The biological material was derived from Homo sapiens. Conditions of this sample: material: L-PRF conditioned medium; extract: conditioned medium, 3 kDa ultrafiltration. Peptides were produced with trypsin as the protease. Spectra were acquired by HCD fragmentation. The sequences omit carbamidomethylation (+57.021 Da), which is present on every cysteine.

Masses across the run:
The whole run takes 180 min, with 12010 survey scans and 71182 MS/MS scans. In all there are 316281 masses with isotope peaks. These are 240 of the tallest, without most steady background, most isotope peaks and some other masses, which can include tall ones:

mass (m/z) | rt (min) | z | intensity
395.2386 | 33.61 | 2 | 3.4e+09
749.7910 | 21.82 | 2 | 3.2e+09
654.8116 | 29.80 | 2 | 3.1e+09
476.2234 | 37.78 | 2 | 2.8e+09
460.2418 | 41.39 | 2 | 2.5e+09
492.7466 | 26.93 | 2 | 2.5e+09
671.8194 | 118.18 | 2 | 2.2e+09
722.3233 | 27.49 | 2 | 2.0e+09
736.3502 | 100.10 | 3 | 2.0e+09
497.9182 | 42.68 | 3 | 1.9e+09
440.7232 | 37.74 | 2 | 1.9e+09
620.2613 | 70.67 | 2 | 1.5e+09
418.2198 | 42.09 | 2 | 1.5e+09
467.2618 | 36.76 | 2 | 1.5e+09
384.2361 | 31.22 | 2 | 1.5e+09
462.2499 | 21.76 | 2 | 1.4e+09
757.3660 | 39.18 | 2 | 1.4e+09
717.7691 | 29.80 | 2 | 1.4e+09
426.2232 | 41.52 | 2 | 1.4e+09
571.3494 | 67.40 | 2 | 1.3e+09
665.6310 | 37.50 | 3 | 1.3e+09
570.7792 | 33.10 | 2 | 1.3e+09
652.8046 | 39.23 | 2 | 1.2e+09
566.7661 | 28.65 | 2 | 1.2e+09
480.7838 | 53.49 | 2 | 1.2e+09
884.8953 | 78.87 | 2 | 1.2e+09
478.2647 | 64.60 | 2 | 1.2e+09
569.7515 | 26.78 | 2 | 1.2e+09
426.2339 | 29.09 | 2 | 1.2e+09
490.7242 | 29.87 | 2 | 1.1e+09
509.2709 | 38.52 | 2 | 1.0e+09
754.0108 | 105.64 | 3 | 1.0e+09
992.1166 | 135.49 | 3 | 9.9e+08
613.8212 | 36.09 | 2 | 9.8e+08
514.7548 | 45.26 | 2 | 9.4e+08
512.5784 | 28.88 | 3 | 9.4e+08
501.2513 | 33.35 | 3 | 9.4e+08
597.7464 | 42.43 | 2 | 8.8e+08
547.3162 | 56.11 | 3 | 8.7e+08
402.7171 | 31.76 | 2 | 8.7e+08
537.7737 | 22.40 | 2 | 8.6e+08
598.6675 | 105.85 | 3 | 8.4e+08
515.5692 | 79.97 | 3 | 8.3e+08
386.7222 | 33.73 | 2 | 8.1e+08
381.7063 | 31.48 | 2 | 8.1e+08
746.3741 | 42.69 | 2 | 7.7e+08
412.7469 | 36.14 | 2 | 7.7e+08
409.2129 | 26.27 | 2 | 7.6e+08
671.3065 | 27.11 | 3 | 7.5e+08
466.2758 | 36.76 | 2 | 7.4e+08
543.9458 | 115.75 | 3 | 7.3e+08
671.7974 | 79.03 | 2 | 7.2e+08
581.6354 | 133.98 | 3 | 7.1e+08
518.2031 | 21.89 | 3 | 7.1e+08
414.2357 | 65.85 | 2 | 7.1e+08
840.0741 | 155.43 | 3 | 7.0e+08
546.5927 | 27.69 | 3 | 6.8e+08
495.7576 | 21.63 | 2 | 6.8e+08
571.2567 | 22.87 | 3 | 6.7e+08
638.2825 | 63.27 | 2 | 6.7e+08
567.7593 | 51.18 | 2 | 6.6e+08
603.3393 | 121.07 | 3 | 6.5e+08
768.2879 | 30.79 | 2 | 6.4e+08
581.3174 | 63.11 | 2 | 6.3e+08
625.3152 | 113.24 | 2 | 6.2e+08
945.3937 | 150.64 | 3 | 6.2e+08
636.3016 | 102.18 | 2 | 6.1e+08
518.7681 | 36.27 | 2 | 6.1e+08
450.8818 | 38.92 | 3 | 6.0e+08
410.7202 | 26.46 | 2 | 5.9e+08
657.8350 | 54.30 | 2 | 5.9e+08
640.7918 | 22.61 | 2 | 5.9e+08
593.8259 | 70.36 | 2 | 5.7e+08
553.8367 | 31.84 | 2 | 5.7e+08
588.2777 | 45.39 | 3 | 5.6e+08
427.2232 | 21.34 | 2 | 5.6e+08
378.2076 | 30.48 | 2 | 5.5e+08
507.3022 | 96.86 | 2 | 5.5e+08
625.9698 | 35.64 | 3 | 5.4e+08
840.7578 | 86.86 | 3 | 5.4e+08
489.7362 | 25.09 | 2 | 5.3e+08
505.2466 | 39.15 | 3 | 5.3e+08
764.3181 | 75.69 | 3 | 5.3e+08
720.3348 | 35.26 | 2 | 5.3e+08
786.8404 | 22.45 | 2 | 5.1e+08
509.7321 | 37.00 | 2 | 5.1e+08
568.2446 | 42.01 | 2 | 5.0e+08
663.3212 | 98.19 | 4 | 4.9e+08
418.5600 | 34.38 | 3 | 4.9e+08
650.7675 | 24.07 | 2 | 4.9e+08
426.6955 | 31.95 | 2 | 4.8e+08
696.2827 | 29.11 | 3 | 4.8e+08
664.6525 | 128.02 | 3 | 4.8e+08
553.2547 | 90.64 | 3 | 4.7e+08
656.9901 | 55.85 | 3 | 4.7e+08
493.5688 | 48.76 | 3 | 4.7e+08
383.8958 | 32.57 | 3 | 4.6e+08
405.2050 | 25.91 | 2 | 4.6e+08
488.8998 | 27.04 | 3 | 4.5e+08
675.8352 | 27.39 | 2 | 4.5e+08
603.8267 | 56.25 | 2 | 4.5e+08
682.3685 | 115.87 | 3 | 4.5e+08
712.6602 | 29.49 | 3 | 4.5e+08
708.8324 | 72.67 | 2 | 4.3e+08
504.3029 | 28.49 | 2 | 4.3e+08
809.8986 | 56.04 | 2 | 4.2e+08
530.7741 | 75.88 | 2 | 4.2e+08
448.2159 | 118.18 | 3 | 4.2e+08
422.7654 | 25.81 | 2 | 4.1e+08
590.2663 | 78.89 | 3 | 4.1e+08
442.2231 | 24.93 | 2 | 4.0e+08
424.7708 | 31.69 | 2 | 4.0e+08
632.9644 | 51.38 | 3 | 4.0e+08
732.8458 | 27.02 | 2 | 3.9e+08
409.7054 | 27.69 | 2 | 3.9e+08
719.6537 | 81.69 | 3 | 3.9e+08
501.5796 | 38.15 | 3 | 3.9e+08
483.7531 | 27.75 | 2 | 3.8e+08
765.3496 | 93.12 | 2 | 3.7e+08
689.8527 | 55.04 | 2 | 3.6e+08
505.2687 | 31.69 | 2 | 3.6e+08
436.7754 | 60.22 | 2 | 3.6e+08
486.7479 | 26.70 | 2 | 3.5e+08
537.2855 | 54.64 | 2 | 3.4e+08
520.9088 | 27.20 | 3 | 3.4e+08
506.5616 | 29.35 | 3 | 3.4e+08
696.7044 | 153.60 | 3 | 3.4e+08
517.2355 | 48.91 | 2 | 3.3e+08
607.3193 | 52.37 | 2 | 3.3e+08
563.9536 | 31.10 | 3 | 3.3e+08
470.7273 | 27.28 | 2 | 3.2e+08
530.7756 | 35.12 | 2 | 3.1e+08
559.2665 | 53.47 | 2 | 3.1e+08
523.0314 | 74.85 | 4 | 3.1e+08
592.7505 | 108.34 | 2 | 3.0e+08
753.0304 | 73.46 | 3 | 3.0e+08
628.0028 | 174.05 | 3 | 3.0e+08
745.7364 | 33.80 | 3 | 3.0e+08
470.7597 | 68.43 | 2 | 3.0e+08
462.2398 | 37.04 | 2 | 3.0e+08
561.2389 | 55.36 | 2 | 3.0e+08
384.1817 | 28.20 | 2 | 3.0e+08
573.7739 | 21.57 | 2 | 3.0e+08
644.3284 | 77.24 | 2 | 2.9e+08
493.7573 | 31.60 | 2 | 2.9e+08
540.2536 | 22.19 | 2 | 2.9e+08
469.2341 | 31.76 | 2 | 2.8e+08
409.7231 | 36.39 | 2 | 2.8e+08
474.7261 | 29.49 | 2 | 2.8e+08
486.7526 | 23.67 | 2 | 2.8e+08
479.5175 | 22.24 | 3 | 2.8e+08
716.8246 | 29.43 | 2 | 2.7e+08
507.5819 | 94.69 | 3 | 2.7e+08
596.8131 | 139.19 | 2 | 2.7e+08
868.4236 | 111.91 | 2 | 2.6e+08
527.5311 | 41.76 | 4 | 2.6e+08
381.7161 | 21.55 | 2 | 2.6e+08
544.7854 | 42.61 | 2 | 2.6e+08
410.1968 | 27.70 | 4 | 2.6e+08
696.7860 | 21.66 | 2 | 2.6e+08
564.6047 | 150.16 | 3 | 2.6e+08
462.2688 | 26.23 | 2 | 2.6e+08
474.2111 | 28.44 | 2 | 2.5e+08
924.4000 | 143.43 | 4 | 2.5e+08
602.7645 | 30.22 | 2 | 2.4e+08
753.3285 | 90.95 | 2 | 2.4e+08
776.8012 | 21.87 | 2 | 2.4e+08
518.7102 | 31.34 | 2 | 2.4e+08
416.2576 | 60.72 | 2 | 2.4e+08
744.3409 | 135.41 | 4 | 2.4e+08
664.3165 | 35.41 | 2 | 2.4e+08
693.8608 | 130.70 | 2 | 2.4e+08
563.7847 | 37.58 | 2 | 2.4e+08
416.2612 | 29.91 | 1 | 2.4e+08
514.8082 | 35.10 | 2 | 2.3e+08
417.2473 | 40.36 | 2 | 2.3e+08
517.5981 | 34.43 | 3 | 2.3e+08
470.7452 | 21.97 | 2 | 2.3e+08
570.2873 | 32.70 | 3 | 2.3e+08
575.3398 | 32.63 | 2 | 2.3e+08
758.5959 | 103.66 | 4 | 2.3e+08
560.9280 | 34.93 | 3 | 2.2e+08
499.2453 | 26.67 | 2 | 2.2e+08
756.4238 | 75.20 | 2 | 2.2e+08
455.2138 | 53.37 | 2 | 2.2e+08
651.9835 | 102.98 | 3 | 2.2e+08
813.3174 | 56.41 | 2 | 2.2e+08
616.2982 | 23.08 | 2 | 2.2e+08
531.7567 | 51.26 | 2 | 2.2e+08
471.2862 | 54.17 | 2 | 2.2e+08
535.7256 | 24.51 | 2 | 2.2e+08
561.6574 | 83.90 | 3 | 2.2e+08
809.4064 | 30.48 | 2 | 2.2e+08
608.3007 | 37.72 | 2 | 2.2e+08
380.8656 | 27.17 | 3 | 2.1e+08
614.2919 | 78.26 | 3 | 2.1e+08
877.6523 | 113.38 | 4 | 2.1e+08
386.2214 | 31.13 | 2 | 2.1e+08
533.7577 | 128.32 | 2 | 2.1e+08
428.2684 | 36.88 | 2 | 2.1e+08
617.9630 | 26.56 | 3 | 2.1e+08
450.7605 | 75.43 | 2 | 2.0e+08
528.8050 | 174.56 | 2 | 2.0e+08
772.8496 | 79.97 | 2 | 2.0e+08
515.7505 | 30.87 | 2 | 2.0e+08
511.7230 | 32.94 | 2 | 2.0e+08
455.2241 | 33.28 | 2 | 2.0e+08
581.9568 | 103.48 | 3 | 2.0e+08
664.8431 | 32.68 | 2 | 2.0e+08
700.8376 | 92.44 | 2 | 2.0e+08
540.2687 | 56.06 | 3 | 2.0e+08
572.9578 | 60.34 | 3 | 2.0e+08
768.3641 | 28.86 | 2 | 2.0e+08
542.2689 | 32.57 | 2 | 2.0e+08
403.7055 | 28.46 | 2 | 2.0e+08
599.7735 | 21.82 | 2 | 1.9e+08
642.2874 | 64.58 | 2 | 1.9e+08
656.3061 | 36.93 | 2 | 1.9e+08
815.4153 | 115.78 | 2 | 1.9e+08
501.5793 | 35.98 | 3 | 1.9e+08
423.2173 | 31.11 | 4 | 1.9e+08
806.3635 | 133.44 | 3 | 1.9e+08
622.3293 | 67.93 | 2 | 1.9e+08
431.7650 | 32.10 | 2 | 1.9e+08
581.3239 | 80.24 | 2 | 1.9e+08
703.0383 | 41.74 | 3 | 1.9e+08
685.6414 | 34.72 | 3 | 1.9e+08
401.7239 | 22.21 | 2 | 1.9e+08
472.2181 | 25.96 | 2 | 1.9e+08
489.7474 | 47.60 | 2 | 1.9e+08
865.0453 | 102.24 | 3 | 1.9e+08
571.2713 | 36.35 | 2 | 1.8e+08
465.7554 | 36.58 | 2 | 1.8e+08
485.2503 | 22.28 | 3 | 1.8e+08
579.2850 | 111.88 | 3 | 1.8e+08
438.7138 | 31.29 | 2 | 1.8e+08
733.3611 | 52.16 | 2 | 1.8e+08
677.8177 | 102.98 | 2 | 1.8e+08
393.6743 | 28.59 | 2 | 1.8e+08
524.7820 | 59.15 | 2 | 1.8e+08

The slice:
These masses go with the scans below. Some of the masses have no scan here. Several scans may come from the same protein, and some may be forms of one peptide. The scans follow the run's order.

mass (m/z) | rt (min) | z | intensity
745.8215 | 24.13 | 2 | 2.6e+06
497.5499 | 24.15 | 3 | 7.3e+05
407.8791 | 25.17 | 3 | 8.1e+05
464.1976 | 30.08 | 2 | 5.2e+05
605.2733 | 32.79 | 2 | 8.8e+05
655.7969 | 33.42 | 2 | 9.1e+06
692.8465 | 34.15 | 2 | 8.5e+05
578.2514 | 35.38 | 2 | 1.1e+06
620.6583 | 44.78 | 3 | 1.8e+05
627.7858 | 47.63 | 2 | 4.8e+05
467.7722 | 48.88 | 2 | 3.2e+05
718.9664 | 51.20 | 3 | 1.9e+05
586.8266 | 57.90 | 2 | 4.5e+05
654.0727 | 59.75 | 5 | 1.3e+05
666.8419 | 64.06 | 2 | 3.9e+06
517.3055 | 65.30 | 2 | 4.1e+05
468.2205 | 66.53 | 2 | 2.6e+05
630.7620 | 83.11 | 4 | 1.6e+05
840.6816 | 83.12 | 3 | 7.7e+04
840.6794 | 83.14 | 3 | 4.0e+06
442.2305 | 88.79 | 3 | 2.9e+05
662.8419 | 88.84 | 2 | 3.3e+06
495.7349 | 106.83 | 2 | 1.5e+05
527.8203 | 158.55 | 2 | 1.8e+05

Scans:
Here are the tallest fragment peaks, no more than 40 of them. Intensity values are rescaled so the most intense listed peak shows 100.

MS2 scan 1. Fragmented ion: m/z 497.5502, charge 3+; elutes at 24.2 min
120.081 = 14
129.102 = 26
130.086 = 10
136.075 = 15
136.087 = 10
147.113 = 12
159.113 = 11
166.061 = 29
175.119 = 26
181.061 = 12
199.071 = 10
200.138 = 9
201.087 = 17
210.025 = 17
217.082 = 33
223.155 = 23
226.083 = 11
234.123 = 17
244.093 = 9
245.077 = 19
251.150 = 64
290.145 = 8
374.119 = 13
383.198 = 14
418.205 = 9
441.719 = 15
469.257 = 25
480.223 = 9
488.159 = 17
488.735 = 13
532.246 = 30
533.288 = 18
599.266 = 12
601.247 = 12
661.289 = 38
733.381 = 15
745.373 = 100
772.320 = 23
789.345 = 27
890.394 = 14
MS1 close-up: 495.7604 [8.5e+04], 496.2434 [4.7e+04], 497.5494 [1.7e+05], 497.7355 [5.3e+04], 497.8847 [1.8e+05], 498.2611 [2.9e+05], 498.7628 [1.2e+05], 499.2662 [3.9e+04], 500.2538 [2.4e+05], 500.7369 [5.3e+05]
Annotation: 175.12 y1 | 290.15 y2 | 418.21 y3 | 532.25 y4 | 661.29 y5 | 789.35 y6 | 890.39 y7 | 245.08 b2 | 374.12 b3 | 488.16 b4 | 601.25 b5 | 772.32 y6-NH3 | 217.08 a2
Assignment: DEENLTQENQDR
Match confidence: 99%
From: Alpha-1-antichymotrypsin (SERPINA3, P01011)

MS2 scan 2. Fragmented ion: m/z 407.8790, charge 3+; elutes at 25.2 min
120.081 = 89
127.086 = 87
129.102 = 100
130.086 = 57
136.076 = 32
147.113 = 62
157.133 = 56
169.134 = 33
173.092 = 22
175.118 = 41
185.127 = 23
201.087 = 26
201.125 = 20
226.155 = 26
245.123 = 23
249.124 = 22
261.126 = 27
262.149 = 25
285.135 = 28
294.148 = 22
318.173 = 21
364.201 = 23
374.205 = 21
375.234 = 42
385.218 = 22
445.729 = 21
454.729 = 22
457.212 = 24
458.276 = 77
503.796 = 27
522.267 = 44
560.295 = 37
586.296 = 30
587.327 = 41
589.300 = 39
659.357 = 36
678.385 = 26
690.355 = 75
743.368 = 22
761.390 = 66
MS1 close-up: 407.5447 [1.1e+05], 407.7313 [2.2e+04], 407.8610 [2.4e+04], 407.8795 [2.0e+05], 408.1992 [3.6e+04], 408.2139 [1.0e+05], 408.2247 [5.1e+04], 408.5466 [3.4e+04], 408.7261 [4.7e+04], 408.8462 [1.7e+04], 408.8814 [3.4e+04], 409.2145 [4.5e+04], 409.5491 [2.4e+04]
Annotation: 147.11 y1 | 589.30 y5 | 761.39 y7 | 454.73 y8(2+) | 185.13 b2 | 690.36 b7 | 129.10 y1-H2O | 130.09 y1-NH3 | 743.37 y7-H2O | 445.73 y8-H2O(2+) | 157.13 a2 | 120.08 immonium F
Assignment: LAEFATGNDRK
Match confidence: 99%
From: 14-3-3 protein epsilon (YWHAE, P62258)

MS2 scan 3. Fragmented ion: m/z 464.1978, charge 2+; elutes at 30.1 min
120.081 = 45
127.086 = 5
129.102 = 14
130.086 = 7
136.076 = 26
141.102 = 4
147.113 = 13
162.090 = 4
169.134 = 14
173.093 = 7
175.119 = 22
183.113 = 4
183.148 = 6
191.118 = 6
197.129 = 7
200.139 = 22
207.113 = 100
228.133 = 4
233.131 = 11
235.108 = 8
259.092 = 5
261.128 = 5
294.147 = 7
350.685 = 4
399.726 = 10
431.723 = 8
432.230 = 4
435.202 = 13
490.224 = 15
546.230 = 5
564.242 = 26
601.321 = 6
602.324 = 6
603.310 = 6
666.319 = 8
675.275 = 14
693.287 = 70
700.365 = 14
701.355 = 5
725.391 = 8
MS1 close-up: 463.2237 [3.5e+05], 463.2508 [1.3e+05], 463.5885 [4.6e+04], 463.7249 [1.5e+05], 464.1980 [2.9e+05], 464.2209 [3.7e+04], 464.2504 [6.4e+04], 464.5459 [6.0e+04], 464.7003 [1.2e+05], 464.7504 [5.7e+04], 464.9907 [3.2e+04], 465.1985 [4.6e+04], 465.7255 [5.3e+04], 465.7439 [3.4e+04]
Annotation: 175.12 y1 | 435.20 y3 | 564.24 y4 | 693.29 y5 | 235.11 b2 | 546.23 y4-H2O | 675.28 y5-H2O | 207.11 a2 | 259.09 internal-EE | 120.08 immonium F
Assignment: SFEEMER
Match confidence: 95%
From: Nexilin (NEXN, Q0ZGT2)

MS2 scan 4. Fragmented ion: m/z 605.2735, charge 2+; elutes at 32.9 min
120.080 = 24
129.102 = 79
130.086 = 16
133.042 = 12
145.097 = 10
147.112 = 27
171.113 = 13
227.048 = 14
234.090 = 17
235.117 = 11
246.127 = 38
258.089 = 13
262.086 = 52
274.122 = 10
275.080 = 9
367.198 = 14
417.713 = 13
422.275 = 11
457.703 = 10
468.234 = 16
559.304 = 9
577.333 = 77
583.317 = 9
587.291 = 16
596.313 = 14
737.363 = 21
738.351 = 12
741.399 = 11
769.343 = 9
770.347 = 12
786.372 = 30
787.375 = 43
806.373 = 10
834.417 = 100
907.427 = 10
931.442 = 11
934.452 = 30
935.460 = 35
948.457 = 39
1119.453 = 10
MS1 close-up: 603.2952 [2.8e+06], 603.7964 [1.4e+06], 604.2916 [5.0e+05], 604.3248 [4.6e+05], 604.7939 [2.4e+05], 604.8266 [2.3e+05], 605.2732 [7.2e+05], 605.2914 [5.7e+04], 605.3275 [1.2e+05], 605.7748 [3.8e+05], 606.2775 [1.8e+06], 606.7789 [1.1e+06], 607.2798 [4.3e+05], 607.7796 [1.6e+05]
Annotation: 147.11 y1 | 367.20 y3 | 577.33 y5 | 737.36 y6 | 834.42 y7 | 417.71 y7(2+) | 948.46 y8 | 262.09 b2 | 129.10 y1-H2O | 130.09 y1-NH3 | 931.44 y8-NH3 | 234.09 a2 | 171.11 internal-LG | 258.09 internal-PC | 275.08 internal-CN | 133.04 immonium C(cam)
Assignment: TCNPCPLGYK
Match confidence: 99%
From: von Willebrand factor (VWF, P04275)

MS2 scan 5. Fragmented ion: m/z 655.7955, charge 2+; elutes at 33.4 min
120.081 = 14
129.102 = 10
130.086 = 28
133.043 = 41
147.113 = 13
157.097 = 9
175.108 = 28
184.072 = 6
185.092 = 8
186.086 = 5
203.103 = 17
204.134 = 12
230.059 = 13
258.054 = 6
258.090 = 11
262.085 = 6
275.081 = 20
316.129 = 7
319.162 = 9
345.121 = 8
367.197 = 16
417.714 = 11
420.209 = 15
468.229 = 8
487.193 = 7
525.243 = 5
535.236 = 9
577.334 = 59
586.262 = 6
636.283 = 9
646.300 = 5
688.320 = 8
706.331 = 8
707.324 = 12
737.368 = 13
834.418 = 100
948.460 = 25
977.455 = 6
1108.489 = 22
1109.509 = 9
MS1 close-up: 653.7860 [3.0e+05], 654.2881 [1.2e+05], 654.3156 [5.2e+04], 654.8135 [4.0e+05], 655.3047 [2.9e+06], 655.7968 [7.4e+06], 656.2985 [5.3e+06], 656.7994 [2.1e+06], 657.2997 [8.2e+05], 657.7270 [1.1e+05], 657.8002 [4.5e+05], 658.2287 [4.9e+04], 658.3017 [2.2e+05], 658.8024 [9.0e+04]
Against scan 4, this peptide measures about 101.04 Da heavier. The peaks in common include scan 4's y1, y3, y5, y6, y7, y7(2+) and y8.
Annotation: 147.11 y1 | 367.20 y3 | 577.33 y5 | 737.37 y6 | 834.42 y7 | 417.71 y7(2+) | 948.46 y8 | 1108.49 y9 | 203.10 b2 | 129.10 y1-H2O | 130.09 y1-NH3 | 185.09 b2-H2O | 345.12 b3-H2O | 175.11 a2 | 258.09 internal-PC | 262.09 internal-TC | 275.08 internal-CN | 468.23 internal-PCPL | 133.04 immonium C(cam)
Assignment: TTCNPCPLGYK
Match confidence: 99%
From: von Willebrand factor (VWF, P04275)

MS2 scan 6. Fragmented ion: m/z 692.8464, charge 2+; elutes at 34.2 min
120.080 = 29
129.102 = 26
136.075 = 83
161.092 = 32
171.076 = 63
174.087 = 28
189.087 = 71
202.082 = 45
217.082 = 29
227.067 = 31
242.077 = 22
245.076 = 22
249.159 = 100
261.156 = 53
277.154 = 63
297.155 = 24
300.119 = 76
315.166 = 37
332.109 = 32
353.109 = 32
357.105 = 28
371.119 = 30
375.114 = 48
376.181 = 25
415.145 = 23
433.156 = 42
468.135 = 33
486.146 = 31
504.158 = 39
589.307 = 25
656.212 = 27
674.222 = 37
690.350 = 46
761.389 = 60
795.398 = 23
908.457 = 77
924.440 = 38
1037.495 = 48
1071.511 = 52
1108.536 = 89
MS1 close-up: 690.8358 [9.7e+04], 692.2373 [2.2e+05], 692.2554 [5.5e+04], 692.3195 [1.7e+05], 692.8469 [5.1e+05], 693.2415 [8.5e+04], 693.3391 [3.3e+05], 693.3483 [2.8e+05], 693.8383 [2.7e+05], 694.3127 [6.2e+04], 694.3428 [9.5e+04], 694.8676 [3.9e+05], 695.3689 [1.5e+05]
Annotation: 589.31 y5 | 690.35 y6 | 761.39 y7 | 908.46 y8 | 1037.50 y9 | 1108.54 y10 | 277.15 b2 | 129.10 y1-H2O | 249.16 a2 | 120.08 immonium F | 136.08 immonium Y
Assignment: YLAEFATGNDRK
Match confidence: 99%
From: 14-3-3 protein epsilon (YWHAE, P62258)

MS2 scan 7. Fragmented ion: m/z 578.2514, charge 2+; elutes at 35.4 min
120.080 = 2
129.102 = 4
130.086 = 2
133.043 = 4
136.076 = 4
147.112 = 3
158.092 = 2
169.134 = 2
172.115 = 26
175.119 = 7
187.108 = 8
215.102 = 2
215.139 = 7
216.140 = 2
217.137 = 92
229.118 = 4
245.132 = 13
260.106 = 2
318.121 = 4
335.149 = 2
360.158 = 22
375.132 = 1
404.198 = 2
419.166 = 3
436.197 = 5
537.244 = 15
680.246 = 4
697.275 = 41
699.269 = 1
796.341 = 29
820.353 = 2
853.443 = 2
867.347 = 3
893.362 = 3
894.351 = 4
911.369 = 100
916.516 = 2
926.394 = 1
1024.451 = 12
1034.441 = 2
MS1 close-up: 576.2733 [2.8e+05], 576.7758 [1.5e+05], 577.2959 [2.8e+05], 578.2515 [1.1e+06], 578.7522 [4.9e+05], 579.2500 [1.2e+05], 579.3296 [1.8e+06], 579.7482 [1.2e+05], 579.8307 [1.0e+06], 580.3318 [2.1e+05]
Annotation: 175.12 y1 | 335.15 y2 | 436.20 y3 | 537.24 y4 | 697.28 y5 | 796.34 y6 | 911.37 y7 | 1024.45 y8 | 245.13 b2 | 360.16 b3 | 158.09 y1-NH3 | 318.12 y2-NH3 | 419.17 y3-NH3 | 680.25 y5-NH3 | 893.36 y7-H2O | 894.35 y7-NH3 | 217.14 a2 | 187.11 internal-DV-CO | 215.10 internal-DV | 229.12 internal-ID | 260.11 internal-VC | 375.13 internal-DVC | 133.04 immonium C(cam)
Assignment: MIDVCTTCR
Match confidence: 99%
From: von Willebrand factor (VWF, P04275)

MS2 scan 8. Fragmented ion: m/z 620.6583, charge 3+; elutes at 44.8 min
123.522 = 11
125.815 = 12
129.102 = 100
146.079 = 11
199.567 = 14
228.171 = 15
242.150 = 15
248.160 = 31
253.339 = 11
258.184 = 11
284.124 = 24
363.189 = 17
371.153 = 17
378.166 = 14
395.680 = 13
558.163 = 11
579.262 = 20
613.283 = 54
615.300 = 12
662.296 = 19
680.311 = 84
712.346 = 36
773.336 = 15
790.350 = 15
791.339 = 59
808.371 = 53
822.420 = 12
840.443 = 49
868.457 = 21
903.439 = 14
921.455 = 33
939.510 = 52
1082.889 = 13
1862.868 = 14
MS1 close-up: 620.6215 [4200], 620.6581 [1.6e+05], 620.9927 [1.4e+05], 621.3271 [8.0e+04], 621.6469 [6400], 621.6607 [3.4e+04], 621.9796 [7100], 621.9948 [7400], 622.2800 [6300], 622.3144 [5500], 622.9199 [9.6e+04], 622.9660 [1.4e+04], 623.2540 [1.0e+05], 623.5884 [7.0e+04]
Annotation: 248.16 y2 | 363.19 y3 | 579.26 y5 | 680.31 y6 | 808.37 y7 | 921.46 y8 | 228.17 b2 | 840.44 b8 | 939.51 b9 | 129.10 y1-H2O | 662.30 y6-H2O | 790.35 y7-H2O | 791.34 y7-NH3 | 395.68 y7-H2O(2+) | 903.44 y8-H2O | 242.15 internal-IQ | 284.12 internal-PGE | 371.15 internal-PGES | 613.28 internal-PGESLE
Assignment: VKPGESLEVIQTTDDTK
Match confidence: 99%
From: FYN-binding protein 1 (FYB1, O15117)

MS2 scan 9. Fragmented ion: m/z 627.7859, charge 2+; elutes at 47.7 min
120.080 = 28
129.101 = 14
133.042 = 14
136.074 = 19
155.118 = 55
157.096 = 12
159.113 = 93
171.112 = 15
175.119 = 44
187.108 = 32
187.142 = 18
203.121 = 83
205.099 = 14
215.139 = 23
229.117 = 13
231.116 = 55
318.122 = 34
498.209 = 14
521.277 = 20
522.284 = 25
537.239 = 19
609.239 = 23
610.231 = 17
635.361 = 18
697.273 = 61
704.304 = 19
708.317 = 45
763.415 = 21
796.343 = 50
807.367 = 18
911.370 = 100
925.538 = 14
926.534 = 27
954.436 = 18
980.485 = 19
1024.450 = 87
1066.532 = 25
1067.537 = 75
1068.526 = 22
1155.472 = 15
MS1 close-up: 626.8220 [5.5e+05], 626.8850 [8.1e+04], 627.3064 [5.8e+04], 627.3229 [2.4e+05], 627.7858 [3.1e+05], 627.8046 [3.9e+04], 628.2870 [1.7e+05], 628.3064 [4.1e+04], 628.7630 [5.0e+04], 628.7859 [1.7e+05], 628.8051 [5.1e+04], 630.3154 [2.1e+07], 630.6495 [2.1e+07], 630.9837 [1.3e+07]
Compared with scan 7, this peptide measures about 99.07 Da heavier. The peaks in common include scan 7's y1, y4, y5, y6, y7 and y8.
Annotation: 175.12 y1 | 537.24 y4 | 697.27 y5 | 796.34 y6 | 911.37 y7 | 1024.45 y8 | 231.12 b2 | 318.12 y2-NH3 | 203.12 a2 | 229.12 internal-ID | 133.04 immonium C(cam)
Assignment: VMIDVCTTCR
Match confidence: 99%
From: von Willebrand factor (VWF, P04275)

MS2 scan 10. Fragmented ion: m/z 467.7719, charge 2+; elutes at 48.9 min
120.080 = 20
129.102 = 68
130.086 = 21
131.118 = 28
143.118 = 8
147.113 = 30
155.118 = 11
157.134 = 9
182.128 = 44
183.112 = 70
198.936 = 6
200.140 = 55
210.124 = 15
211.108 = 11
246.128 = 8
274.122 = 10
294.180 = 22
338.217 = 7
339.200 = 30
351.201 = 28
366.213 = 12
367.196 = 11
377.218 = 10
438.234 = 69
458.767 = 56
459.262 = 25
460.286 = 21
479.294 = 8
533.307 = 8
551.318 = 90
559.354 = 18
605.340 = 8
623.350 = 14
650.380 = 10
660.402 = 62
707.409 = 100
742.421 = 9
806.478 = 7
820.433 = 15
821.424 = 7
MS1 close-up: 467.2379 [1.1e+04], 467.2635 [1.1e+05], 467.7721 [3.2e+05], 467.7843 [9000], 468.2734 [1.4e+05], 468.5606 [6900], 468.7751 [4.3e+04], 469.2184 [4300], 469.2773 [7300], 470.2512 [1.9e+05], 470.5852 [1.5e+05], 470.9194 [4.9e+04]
Annotation: 147.11 y1 | 294.18 y2 | 351.20 y3 | 438.23 y4 | 551.32 y5 | 650.38 y6 | 707.41 y7 | 806.48 y8 | 129.10 y1-H2O | 130.09 y1-NH3 | 533.31 y5-H2O | 210.12 b2-H2O | 211.11 b2-NH3 | 366.21 b4-H2O | 367.20 b4-NH3 | 479.29 b5-H2O | 623.35 b7-H2O | 200.14 a2 | 458.77 parent-H2O(2+) | 459.26 parent-NH3(2+) | 120.08 immonium F
Assignment: QVGVISGFK
Match confidence: 99%
From: von Willebrand factor (VWF, P04275)

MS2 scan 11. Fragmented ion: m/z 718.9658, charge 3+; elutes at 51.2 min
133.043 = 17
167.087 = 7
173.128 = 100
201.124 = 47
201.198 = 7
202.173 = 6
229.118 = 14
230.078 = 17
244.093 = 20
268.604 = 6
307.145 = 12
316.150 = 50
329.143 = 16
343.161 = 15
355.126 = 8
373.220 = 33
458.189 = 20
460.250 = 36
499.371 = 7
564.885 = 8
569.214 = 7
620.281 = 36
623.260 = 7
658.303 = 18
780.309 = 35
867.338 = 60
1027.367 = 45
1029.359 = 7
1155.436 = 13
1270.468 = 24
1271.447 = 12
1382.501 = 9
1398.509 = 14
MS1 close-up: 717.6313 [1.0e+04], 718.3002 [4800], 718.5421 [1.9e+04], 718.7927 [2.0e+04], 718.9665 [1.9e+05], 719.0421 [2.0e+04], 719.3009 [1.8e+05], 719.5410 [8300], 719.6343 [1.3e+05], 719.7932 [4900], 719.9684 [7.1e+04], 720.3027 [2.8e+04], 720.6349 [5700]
Annotation: 373.22 y3 | 460.25 y4 | 620.28 y5 | 780.31 y6 | 867.34 y7 | 1027.37 y8 | 1155.44 y9 | 1270.47 y10 | 1398.51 y11 | 201.12 b2 | 316.15 b3 | 658.30 b6 | 569.21 y9-H2O(2+) | 173.13 a2 | 229.12 internal-ID | 230.08 internal-ND | 244.09 internal-QD | 329.14 internal-NDV | 343.16 internal-DIN | 458.19 internal-DIND | 133.04 immonium C(cam)
Assignment: SIDINDVQDQCSCCSPTR
Match confidence: 99%
From: von Willebrand factor (VWF, P04275)

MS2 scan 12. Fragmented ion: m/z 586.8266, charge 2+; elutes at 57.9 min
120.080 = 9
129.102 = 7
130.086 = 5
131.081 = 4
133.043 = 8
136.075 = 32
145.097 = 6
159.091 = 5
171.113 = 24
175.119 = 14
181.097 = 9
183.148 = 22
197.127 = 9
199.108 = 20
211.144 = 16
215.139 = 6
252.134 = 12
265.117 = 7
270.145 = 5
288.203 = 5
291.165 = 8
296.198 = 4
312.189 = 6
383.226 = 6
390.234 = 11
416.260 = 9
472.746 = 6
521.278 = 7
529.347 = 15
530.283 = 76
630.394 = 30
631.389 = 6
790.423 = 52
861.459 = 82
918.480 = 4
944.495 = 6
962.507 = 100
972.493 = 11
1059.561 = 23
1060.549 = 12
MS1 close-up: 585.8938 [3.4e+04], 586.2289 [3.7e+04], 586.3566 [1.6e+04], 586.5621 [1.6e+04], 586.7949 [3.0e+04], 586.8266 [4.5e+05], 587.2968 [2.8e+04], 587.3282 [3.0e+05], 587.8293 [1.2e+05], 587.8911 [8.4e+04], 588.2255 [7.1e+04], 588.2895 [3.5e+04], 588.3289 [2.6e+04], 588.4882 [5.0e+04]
Annotation: 175.12 y1 | 288.20 y2 | 416.26 y3 | 529.35 y4 | 630.39 y5 | 790.42 y6 | 861.46 y7 | 962.51 y8 | 1059.56 y9 | 530.28 y9(2+) | 211.14 b2 | 312.19 b3 | 383.23 b4 | 944.50 y8-H2O | 472.75 y8-H2O(2+) | 521.28 y9-H2O(2+) | 183.15 a2 | 171.11 internal-PT-CO | 181.10 internal-PT-H2O | 197.13 internal-TI-H2O | 199.11 internal-PT | 215.14 internal-TI | 252.13 internal-PTA-H2O | 270.15 internal-PTA | 133.04 immonium C(cam)
Assignment: LPTACTIQLR
Match confidence: 99%
From: von Willebrand factor (VWF, P04275)

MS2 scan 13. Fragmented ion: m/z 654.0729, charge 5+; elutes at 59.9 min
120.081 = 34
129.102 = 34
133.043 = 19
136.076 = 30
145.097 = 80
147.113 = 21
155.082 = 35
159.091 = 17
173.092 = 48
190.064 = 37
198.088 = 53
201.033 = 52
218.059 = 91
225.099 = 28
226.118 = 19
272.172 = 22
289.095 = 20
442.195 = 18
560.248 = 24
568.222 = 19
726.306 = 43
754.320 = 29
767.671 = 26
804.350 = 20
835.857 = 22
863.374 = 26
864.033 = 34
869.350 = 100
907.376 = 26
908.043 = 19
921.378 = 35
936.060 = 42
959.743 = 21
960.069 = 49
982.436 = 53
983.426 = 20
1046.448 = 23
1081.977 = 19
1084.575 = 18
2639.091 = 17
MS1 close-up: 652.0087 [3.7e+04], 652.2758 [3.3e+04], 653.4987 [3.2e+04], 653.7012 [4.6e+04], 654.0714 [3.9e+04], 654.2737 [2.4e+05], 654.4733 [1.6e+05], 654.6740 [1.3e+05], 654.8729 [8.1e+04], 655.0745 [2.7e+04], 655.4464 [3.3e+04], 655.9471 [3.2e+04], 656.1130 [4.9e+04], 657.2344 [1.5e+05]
Annotation: 147.11 y1 | 568.22 y4 | 754.32 y6 | 869.35 y7 | 982.44 y8 | 560.25 y9(2+) | 726.31 y12(2+) | 921.38 y16(2+) | 1046.45 y18(2+) | 1081.98 y19(2+) | 863.37 y22(3+) | 936.06 y24(3+) | 959.74 y25(3+) | 218.06 b2 | 289.10 b3 | 129.10 y1-H2O | 190.06 a2 | 145.10 internal-AT-CO | 155.08 internal-AT-H2O | 173.09 internal-AT | 120.08 immonium F | 133.04 immonium C(cam) | 960.07 y25(3+)+i
Assignment: GCATASMCQHAHLGDAFSMNHIDVSCCTK
Match confidence: 99%
From: Urokinase plasminogen activator surface receptor (PLAUR, Q03405)

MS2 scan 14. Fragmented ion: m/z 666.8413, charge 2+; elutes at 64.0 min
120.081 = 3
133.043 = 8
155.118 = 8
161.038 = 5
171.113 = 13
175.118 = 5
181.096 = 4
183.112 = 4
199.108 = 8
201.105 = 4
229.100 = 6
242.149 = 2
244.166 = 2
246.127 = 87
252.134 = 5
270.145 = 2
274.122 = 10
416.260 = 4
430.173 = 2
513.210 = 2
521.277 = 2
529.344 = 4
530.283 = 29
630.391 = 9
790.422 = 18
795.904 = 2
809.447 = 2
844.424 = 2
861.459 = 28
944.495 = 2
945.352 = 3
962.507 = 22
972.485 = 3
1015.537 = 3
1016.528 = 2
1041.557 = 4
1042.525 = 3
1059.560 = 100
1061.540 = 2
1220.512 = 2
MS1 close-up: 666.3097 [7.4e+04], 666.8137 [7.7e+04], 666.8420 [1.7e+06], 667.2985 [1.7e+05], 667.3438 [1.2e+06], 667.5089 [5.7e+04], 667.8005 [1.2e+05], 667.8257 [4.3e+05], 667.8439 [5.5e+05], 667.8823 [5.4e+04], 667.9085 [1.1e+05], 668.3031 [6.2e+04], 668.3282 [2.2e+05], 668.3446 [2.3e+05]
Relative to scan 12, this peptide measures about 160.03 Da heavier. Recurring here: that scan's y3, y4, y5, y6, y7, y8, y9 and y9(2+).
Annotation: 175.12 y1 | 416.26 y3 | 529.34 y4 | 630.39 y5 | 790.42 y6 | 861.46 y7 | 962.51 y8 | 1059.56 y9 | 530.28 y9(2+) | 274.12 b2 | 944.50 y8-H2O | 1041.56 y9-H2O | 1042.53 y9-NH3 | 521.28 y9-H2O(2+) | 133.04 a1 | 246.13 a2 | 171.11 internal-PT-CO | 181.10 internal-PT-H2O | 199.11 internal-PT | 242.15 internal-IQ | 252.13 internal-PTA-H2O | 270.15 internal-PTA | 430.17 internal-PTAC
Assignment: CLPTACTIQLR
Match confidence: 99%
From: von Willebrand factor (VWF, P04275)

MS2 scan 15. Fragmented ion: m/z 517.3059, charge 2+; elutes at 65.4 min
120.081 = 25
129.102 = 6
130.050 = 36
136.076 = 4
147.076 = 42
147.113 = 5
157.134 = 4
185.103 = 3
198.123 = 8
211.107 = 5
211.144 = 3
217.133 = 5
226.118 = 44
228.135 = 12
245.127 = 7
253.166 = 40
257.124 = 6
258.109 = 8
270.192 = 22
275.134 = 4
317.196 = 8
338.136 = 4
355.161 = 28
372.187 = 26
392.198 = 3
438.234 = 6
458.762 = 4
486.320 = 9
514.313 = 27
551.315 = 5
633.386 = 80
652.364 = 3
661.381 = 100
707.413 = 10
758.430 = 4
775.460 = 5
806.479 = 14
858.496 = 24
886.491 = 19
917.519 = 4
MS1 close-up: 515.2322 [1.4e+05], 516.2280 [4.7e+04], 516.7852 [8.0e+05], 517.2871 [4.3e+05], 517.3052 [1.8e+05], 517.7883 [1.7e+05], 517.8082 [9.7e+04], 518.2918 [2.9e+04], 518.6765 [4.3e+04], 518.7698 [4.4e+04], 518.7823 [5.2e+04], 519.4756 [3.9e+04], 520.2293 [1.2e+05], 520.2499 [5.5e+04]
Relative to scan 10, the neutral mass is about 99.07 Da heavier. Shared peaks include that scan's y1, y4, y5, y7 and y8.
Annotation: 147.11 y1 | 438.23 y4 | 551.32 y5 | 707.41 y7 | 806.48 y8 | 228.14 b2 | 129.10 y1-H2O | 917.52 y9-NH3 | 458.76 y9-H2O(2+) | 211.11 b2-NH3 | 120.08 immonium F
Assignment: VQVGVISGFK
Match confidence: 85%
Not ruled out: another sequence or form, probability 15%
From: von Willebrand factor (VWF, P04275)

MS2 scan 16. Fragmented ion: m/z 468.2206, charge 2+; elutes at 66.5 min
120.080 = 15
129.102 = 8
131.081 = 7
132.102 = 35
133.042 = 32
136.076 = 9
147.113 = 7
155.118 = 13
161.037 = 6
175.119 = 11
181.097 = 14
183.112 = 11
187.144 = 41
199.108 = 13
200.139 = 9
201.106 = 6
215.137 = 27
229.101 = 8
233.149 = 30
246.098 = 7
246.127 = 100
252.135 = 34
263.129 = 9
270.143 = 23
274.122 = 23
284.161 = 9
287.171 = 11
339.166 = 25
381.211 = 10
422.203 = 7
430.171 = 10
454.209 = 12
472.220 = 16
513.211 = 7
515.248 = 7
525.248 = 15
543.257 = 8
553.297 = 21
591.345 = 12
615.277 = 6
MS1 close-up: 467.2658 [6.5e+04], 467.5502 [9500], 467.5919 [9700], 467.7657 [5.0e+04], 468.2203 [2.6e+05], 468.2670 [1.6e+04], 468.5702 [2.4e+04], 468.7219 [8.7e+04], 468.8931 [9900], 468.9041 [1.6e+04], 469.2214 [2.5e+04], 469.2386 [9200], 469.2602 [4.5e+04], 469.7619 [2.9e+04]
Relative to scan 14, the neutral mass is about 397.24 Da lighter. Recurring here: scan 14's b2. Moved by the same mass: that scan's y4 to 132.10 (y1 here), y5 to 233.15 (y2 here).
Annotation: 132.10 y1 | 233.15 y2 | 274.12 b2 | 472.22 b4 | 543.26 b5 | 215.14 y2-H2O | 454.21 b4-H2O | 525.25 b5-H2O | 133.04 a1 | 246.13 a2 | 181.10 internal-PT-H2O | 199.11 internal-PT | 252.14 internal-PTA-H2O | 270.14 internal-PTA | 430.17 internal-PTAC
Assignment: CLPTACTI
Match confidence: 99%
From: von Willebrand factor (VWF, P04275)

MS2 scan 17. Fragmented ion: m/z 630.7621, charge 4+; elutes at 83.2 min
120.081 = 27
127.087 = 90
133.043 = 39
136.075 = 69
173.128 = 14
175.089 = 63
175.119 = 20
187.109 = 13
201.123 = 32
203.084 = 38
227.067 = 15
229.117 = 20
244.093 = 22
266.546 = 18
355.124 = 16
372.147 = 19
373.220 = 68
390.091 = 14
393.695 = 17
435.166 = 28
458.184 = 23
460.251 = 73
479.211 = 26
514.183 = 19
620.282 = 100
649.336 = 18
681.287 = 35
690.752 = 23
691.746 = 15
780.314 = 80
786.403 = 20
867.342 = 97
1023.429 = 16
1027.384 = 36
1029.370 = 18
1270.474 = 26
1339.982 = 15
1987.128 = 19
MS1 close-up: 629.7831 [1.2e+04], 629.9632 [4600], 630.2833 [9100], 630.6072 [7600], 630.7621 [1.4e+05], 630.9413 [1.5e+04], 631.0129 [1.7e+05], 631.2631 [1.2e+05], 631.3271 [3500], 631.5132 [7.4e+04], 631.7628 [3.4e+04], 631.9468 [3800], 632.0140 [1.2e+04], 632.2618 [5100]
Against scan 11, this peptide measures about 365.14 Da heavier. Shared peaks include that scan's y3, y4, y5, y6, y7, y8 and y10. Moved by the same mass: that scan's b3 to 681.29 (b6 here), b6 to 1023.43 (b9 here).
Annotation: 175.12 y1 | 373.22 y3 | 460.25 y4 | 620.28 y5 | 780.31 y6 | 867.34 y7 | 1027.38 y8 | 514.18 y8(2+) | 1270.47 y10 | 203.08 b2 | 681.29 b6 | 1023.43 b9 | 690.75 y11-H2O(2+) | 435.17 b4-H2O | 175.09 a2 | 173.13 internal-SI-CO | 201.12 internal-SI | 229.12 internal-ID | 244.09 internal-QD | 479.21 internal-YSID | 133.04 immonium C(cam) | 136.08 immonium Y
Assignment: AMYSIDINDVQDQCSCCSPTR
Match confidence: 99%
From: von Willebrand factor (VWF, P04275)

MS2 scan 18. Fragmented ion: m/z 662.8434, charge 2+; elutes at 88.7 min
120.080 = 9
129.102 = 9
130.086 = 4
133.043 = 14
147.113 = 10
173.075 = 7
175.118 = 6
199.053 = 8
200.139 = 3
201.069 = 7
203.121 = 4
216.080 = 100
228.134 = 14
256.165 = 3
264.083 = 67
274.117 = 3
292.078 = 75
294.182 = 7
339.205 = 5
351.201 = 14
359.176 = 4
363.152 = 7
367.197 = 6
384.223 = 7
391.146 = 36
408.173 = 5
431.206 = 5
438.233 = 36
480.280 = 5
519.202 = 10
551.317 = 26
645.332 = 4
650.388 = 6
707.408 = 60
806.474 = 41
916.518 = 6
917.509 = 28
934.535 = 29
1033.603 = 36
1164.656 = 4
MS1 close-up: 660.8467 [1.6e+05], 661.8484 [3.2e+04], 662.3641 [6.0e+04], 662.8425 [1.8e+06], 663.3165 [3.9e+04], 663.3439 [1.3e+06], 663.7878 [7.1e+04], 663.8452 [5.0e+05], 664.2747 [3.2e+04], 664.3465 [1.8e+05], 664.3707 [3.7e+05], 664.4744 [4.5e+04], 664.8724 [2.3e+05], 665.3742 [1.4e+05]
Compared with scan 15, the neutral mass is about 291.08 Da heavier. Shared peaks include scan 15's y1, y4, y5, y7 and y8. Moved by the same mass: scan 15's b2 to 519.20 (b4 here).
Annotation: 147.11 y1 | 294.18 y2 | 351.20 y3 | 438.23 y4 | 551.32 y5 | 650.39 y6 | 707.41 y7 | 806.47 y8 | 934.54 y9 | 1033.60 y10 | 1164.66 y11 | 292.08 b2 | 391.15 b3 | 519.20 b4 | 129.10 y1-H2O | 130.09 y1-NH3 | 916.52 y9-H2O | 917.51 y9-NH3 | 133.04 a1 | 264.08 a2 | 363.15 a3 | 200.14 internal-VQ-CO | 228.13 internal-VQ | 256.17 internal-VGV | 359.18 internal-MVQ | 384.22 internal-VQVG | 120.08 immonium F
Assignment: CMVQVGVISGFK
Match confidence: 99%
From: von Willebrand factor (VWF, P04275)

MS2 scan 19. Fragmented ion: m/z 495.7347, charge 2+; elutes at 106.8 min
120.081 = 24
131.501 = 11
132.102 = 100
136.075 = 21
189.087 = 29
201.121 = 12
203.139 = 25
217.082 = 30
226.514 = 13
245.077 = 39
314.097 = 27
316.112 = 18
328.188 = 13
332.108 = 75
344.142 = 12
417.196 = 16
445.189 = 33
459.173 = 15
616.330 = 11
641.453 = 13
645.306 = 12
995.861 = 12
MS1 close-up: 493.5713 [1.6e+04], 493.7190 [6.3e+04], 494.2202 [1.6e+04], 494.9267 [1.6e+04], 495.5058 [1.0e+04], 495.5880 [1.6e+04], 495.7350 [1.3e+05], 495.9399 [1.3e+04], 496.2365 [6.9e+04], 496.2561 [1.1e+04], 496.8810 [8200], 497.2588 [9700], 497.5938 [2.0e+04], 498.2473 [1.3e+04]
Annotation: 132.10 y1 | 203.14 y2 | 217.08 b2 | 332.11 b3 | 445.19 b4 | 314.10 b3-H2O | 189.09 a2 | 417.20 a4 | 245.08 internal-DE | 316.11 internal-DEA | 328.19 internal-DIV | 344.14 internal-VDE
Assignment: DTDIVDEAI
Match confidence: 99%
From: Actin-related protein 2/3 complex subunit 3 (ARPC3, O15145)

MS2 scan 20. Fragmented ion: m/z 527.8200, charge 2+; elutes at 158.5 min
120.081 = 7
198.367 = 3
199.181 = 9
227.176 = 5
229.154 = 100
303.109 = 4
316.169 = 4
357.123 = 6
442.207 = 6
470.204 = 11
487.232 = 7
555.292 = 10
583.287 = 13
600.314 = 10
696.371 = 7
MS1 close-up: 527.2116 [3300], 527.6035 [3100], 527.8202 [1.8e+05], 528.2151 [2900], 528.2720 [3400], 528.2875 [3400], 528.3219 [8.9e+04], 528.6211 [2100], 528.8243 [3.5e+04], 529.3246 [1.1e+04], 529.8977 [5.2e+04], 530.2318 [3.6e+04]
Annotation: 229.15 y2 | 227.18 b2 | 600.31 b6 | 583.29 b6-NH3 | 696.37 b7-NH3 | 199.18 a2 | 316.17 internal-MAL
Assignment: LIGNMALLPI
Match confidence: 75%
Not ruled out: another sequence or form, probability 25%
From: Actin-related protein 2/3 complex subunit 3 (ARPC3, O15145), if the peptide is right

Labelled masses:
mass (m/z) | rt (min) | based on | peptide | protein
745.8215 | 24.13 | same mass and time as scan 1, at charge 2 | DEENLTQENQDR | SERPINA3
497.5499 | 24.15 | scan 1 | DEENLTQENQDR | SERPINA3
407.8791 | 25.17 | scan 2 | LAEFATGNDRK | YWHAE
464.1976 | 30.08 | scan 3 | SFEEMER | NEXN
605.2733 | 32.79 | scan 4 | TCNPCPLGYK | VWF
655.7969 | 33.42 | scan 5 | TTCNPCPLGYK | VWF
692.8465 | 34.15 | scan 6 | YLAEFATGNDRK | YWHAE
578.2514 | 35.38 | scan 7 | MIDVCTTCR | VWF
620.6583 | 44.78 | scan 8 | VKPGESLEVIQTTDDTK | FYB1
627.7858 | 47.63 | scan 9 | VMIDVCTTCR | VWF
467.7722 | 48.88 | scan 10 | QVGVISGFK | VWF
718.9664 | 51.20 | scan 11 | SIDINDVQDQCSCCSPTR | VWF
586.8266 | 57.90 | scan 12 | LPTACTIQLR | VWF
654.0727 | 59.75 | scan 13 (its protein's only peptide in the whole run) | GCATASMCQHAHLGDAFSMNHIDVSCCTK | PLAUR (rests on one peptide)
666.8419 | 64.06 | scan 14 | CLPTACTIQLR | VWF
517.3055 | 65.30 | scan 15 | VQVGVISGFK | VWF
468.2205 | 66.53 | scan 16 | CLPTACTI | VWF
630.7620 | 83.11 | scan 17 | AMYSIDINDVQDQCSCCSPTR | VWF
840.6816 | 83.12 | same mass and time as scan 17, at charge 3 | AMYSIDINDVQDQCSCCSPTR | VWF
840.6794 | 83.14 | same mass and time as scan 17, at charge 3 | AMYSIDINDVQDQCSCCSPTR | VWF
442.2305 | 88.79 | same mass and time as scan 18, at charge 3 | CMVQVGVISGFK | VWF
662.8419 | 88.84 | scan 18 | CMVQVGVISGFK | VWF
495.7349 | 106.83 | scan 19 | DTDIVDEAI | ARPC3
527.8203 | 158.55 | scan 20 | LIGNMALLPI (uncertain) | ARPC3, if the peptide is right

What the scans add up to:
- Scans 2 and 6: 2 peptides of 14-3-3 protein epsilon (YWHAE, P62258). These scans cover residues 131-142 of its 255 residues.
- Scans 4, 5, 7, 9, 10, 11, 12, 14, 15, 16, 17 and 18: 12 peptides of von Willebrand factor (VWF, P04275). These scans cover residues 2595-2616, 2622-2632, 2644-2654 and 2758-2778 of its 2813 residues.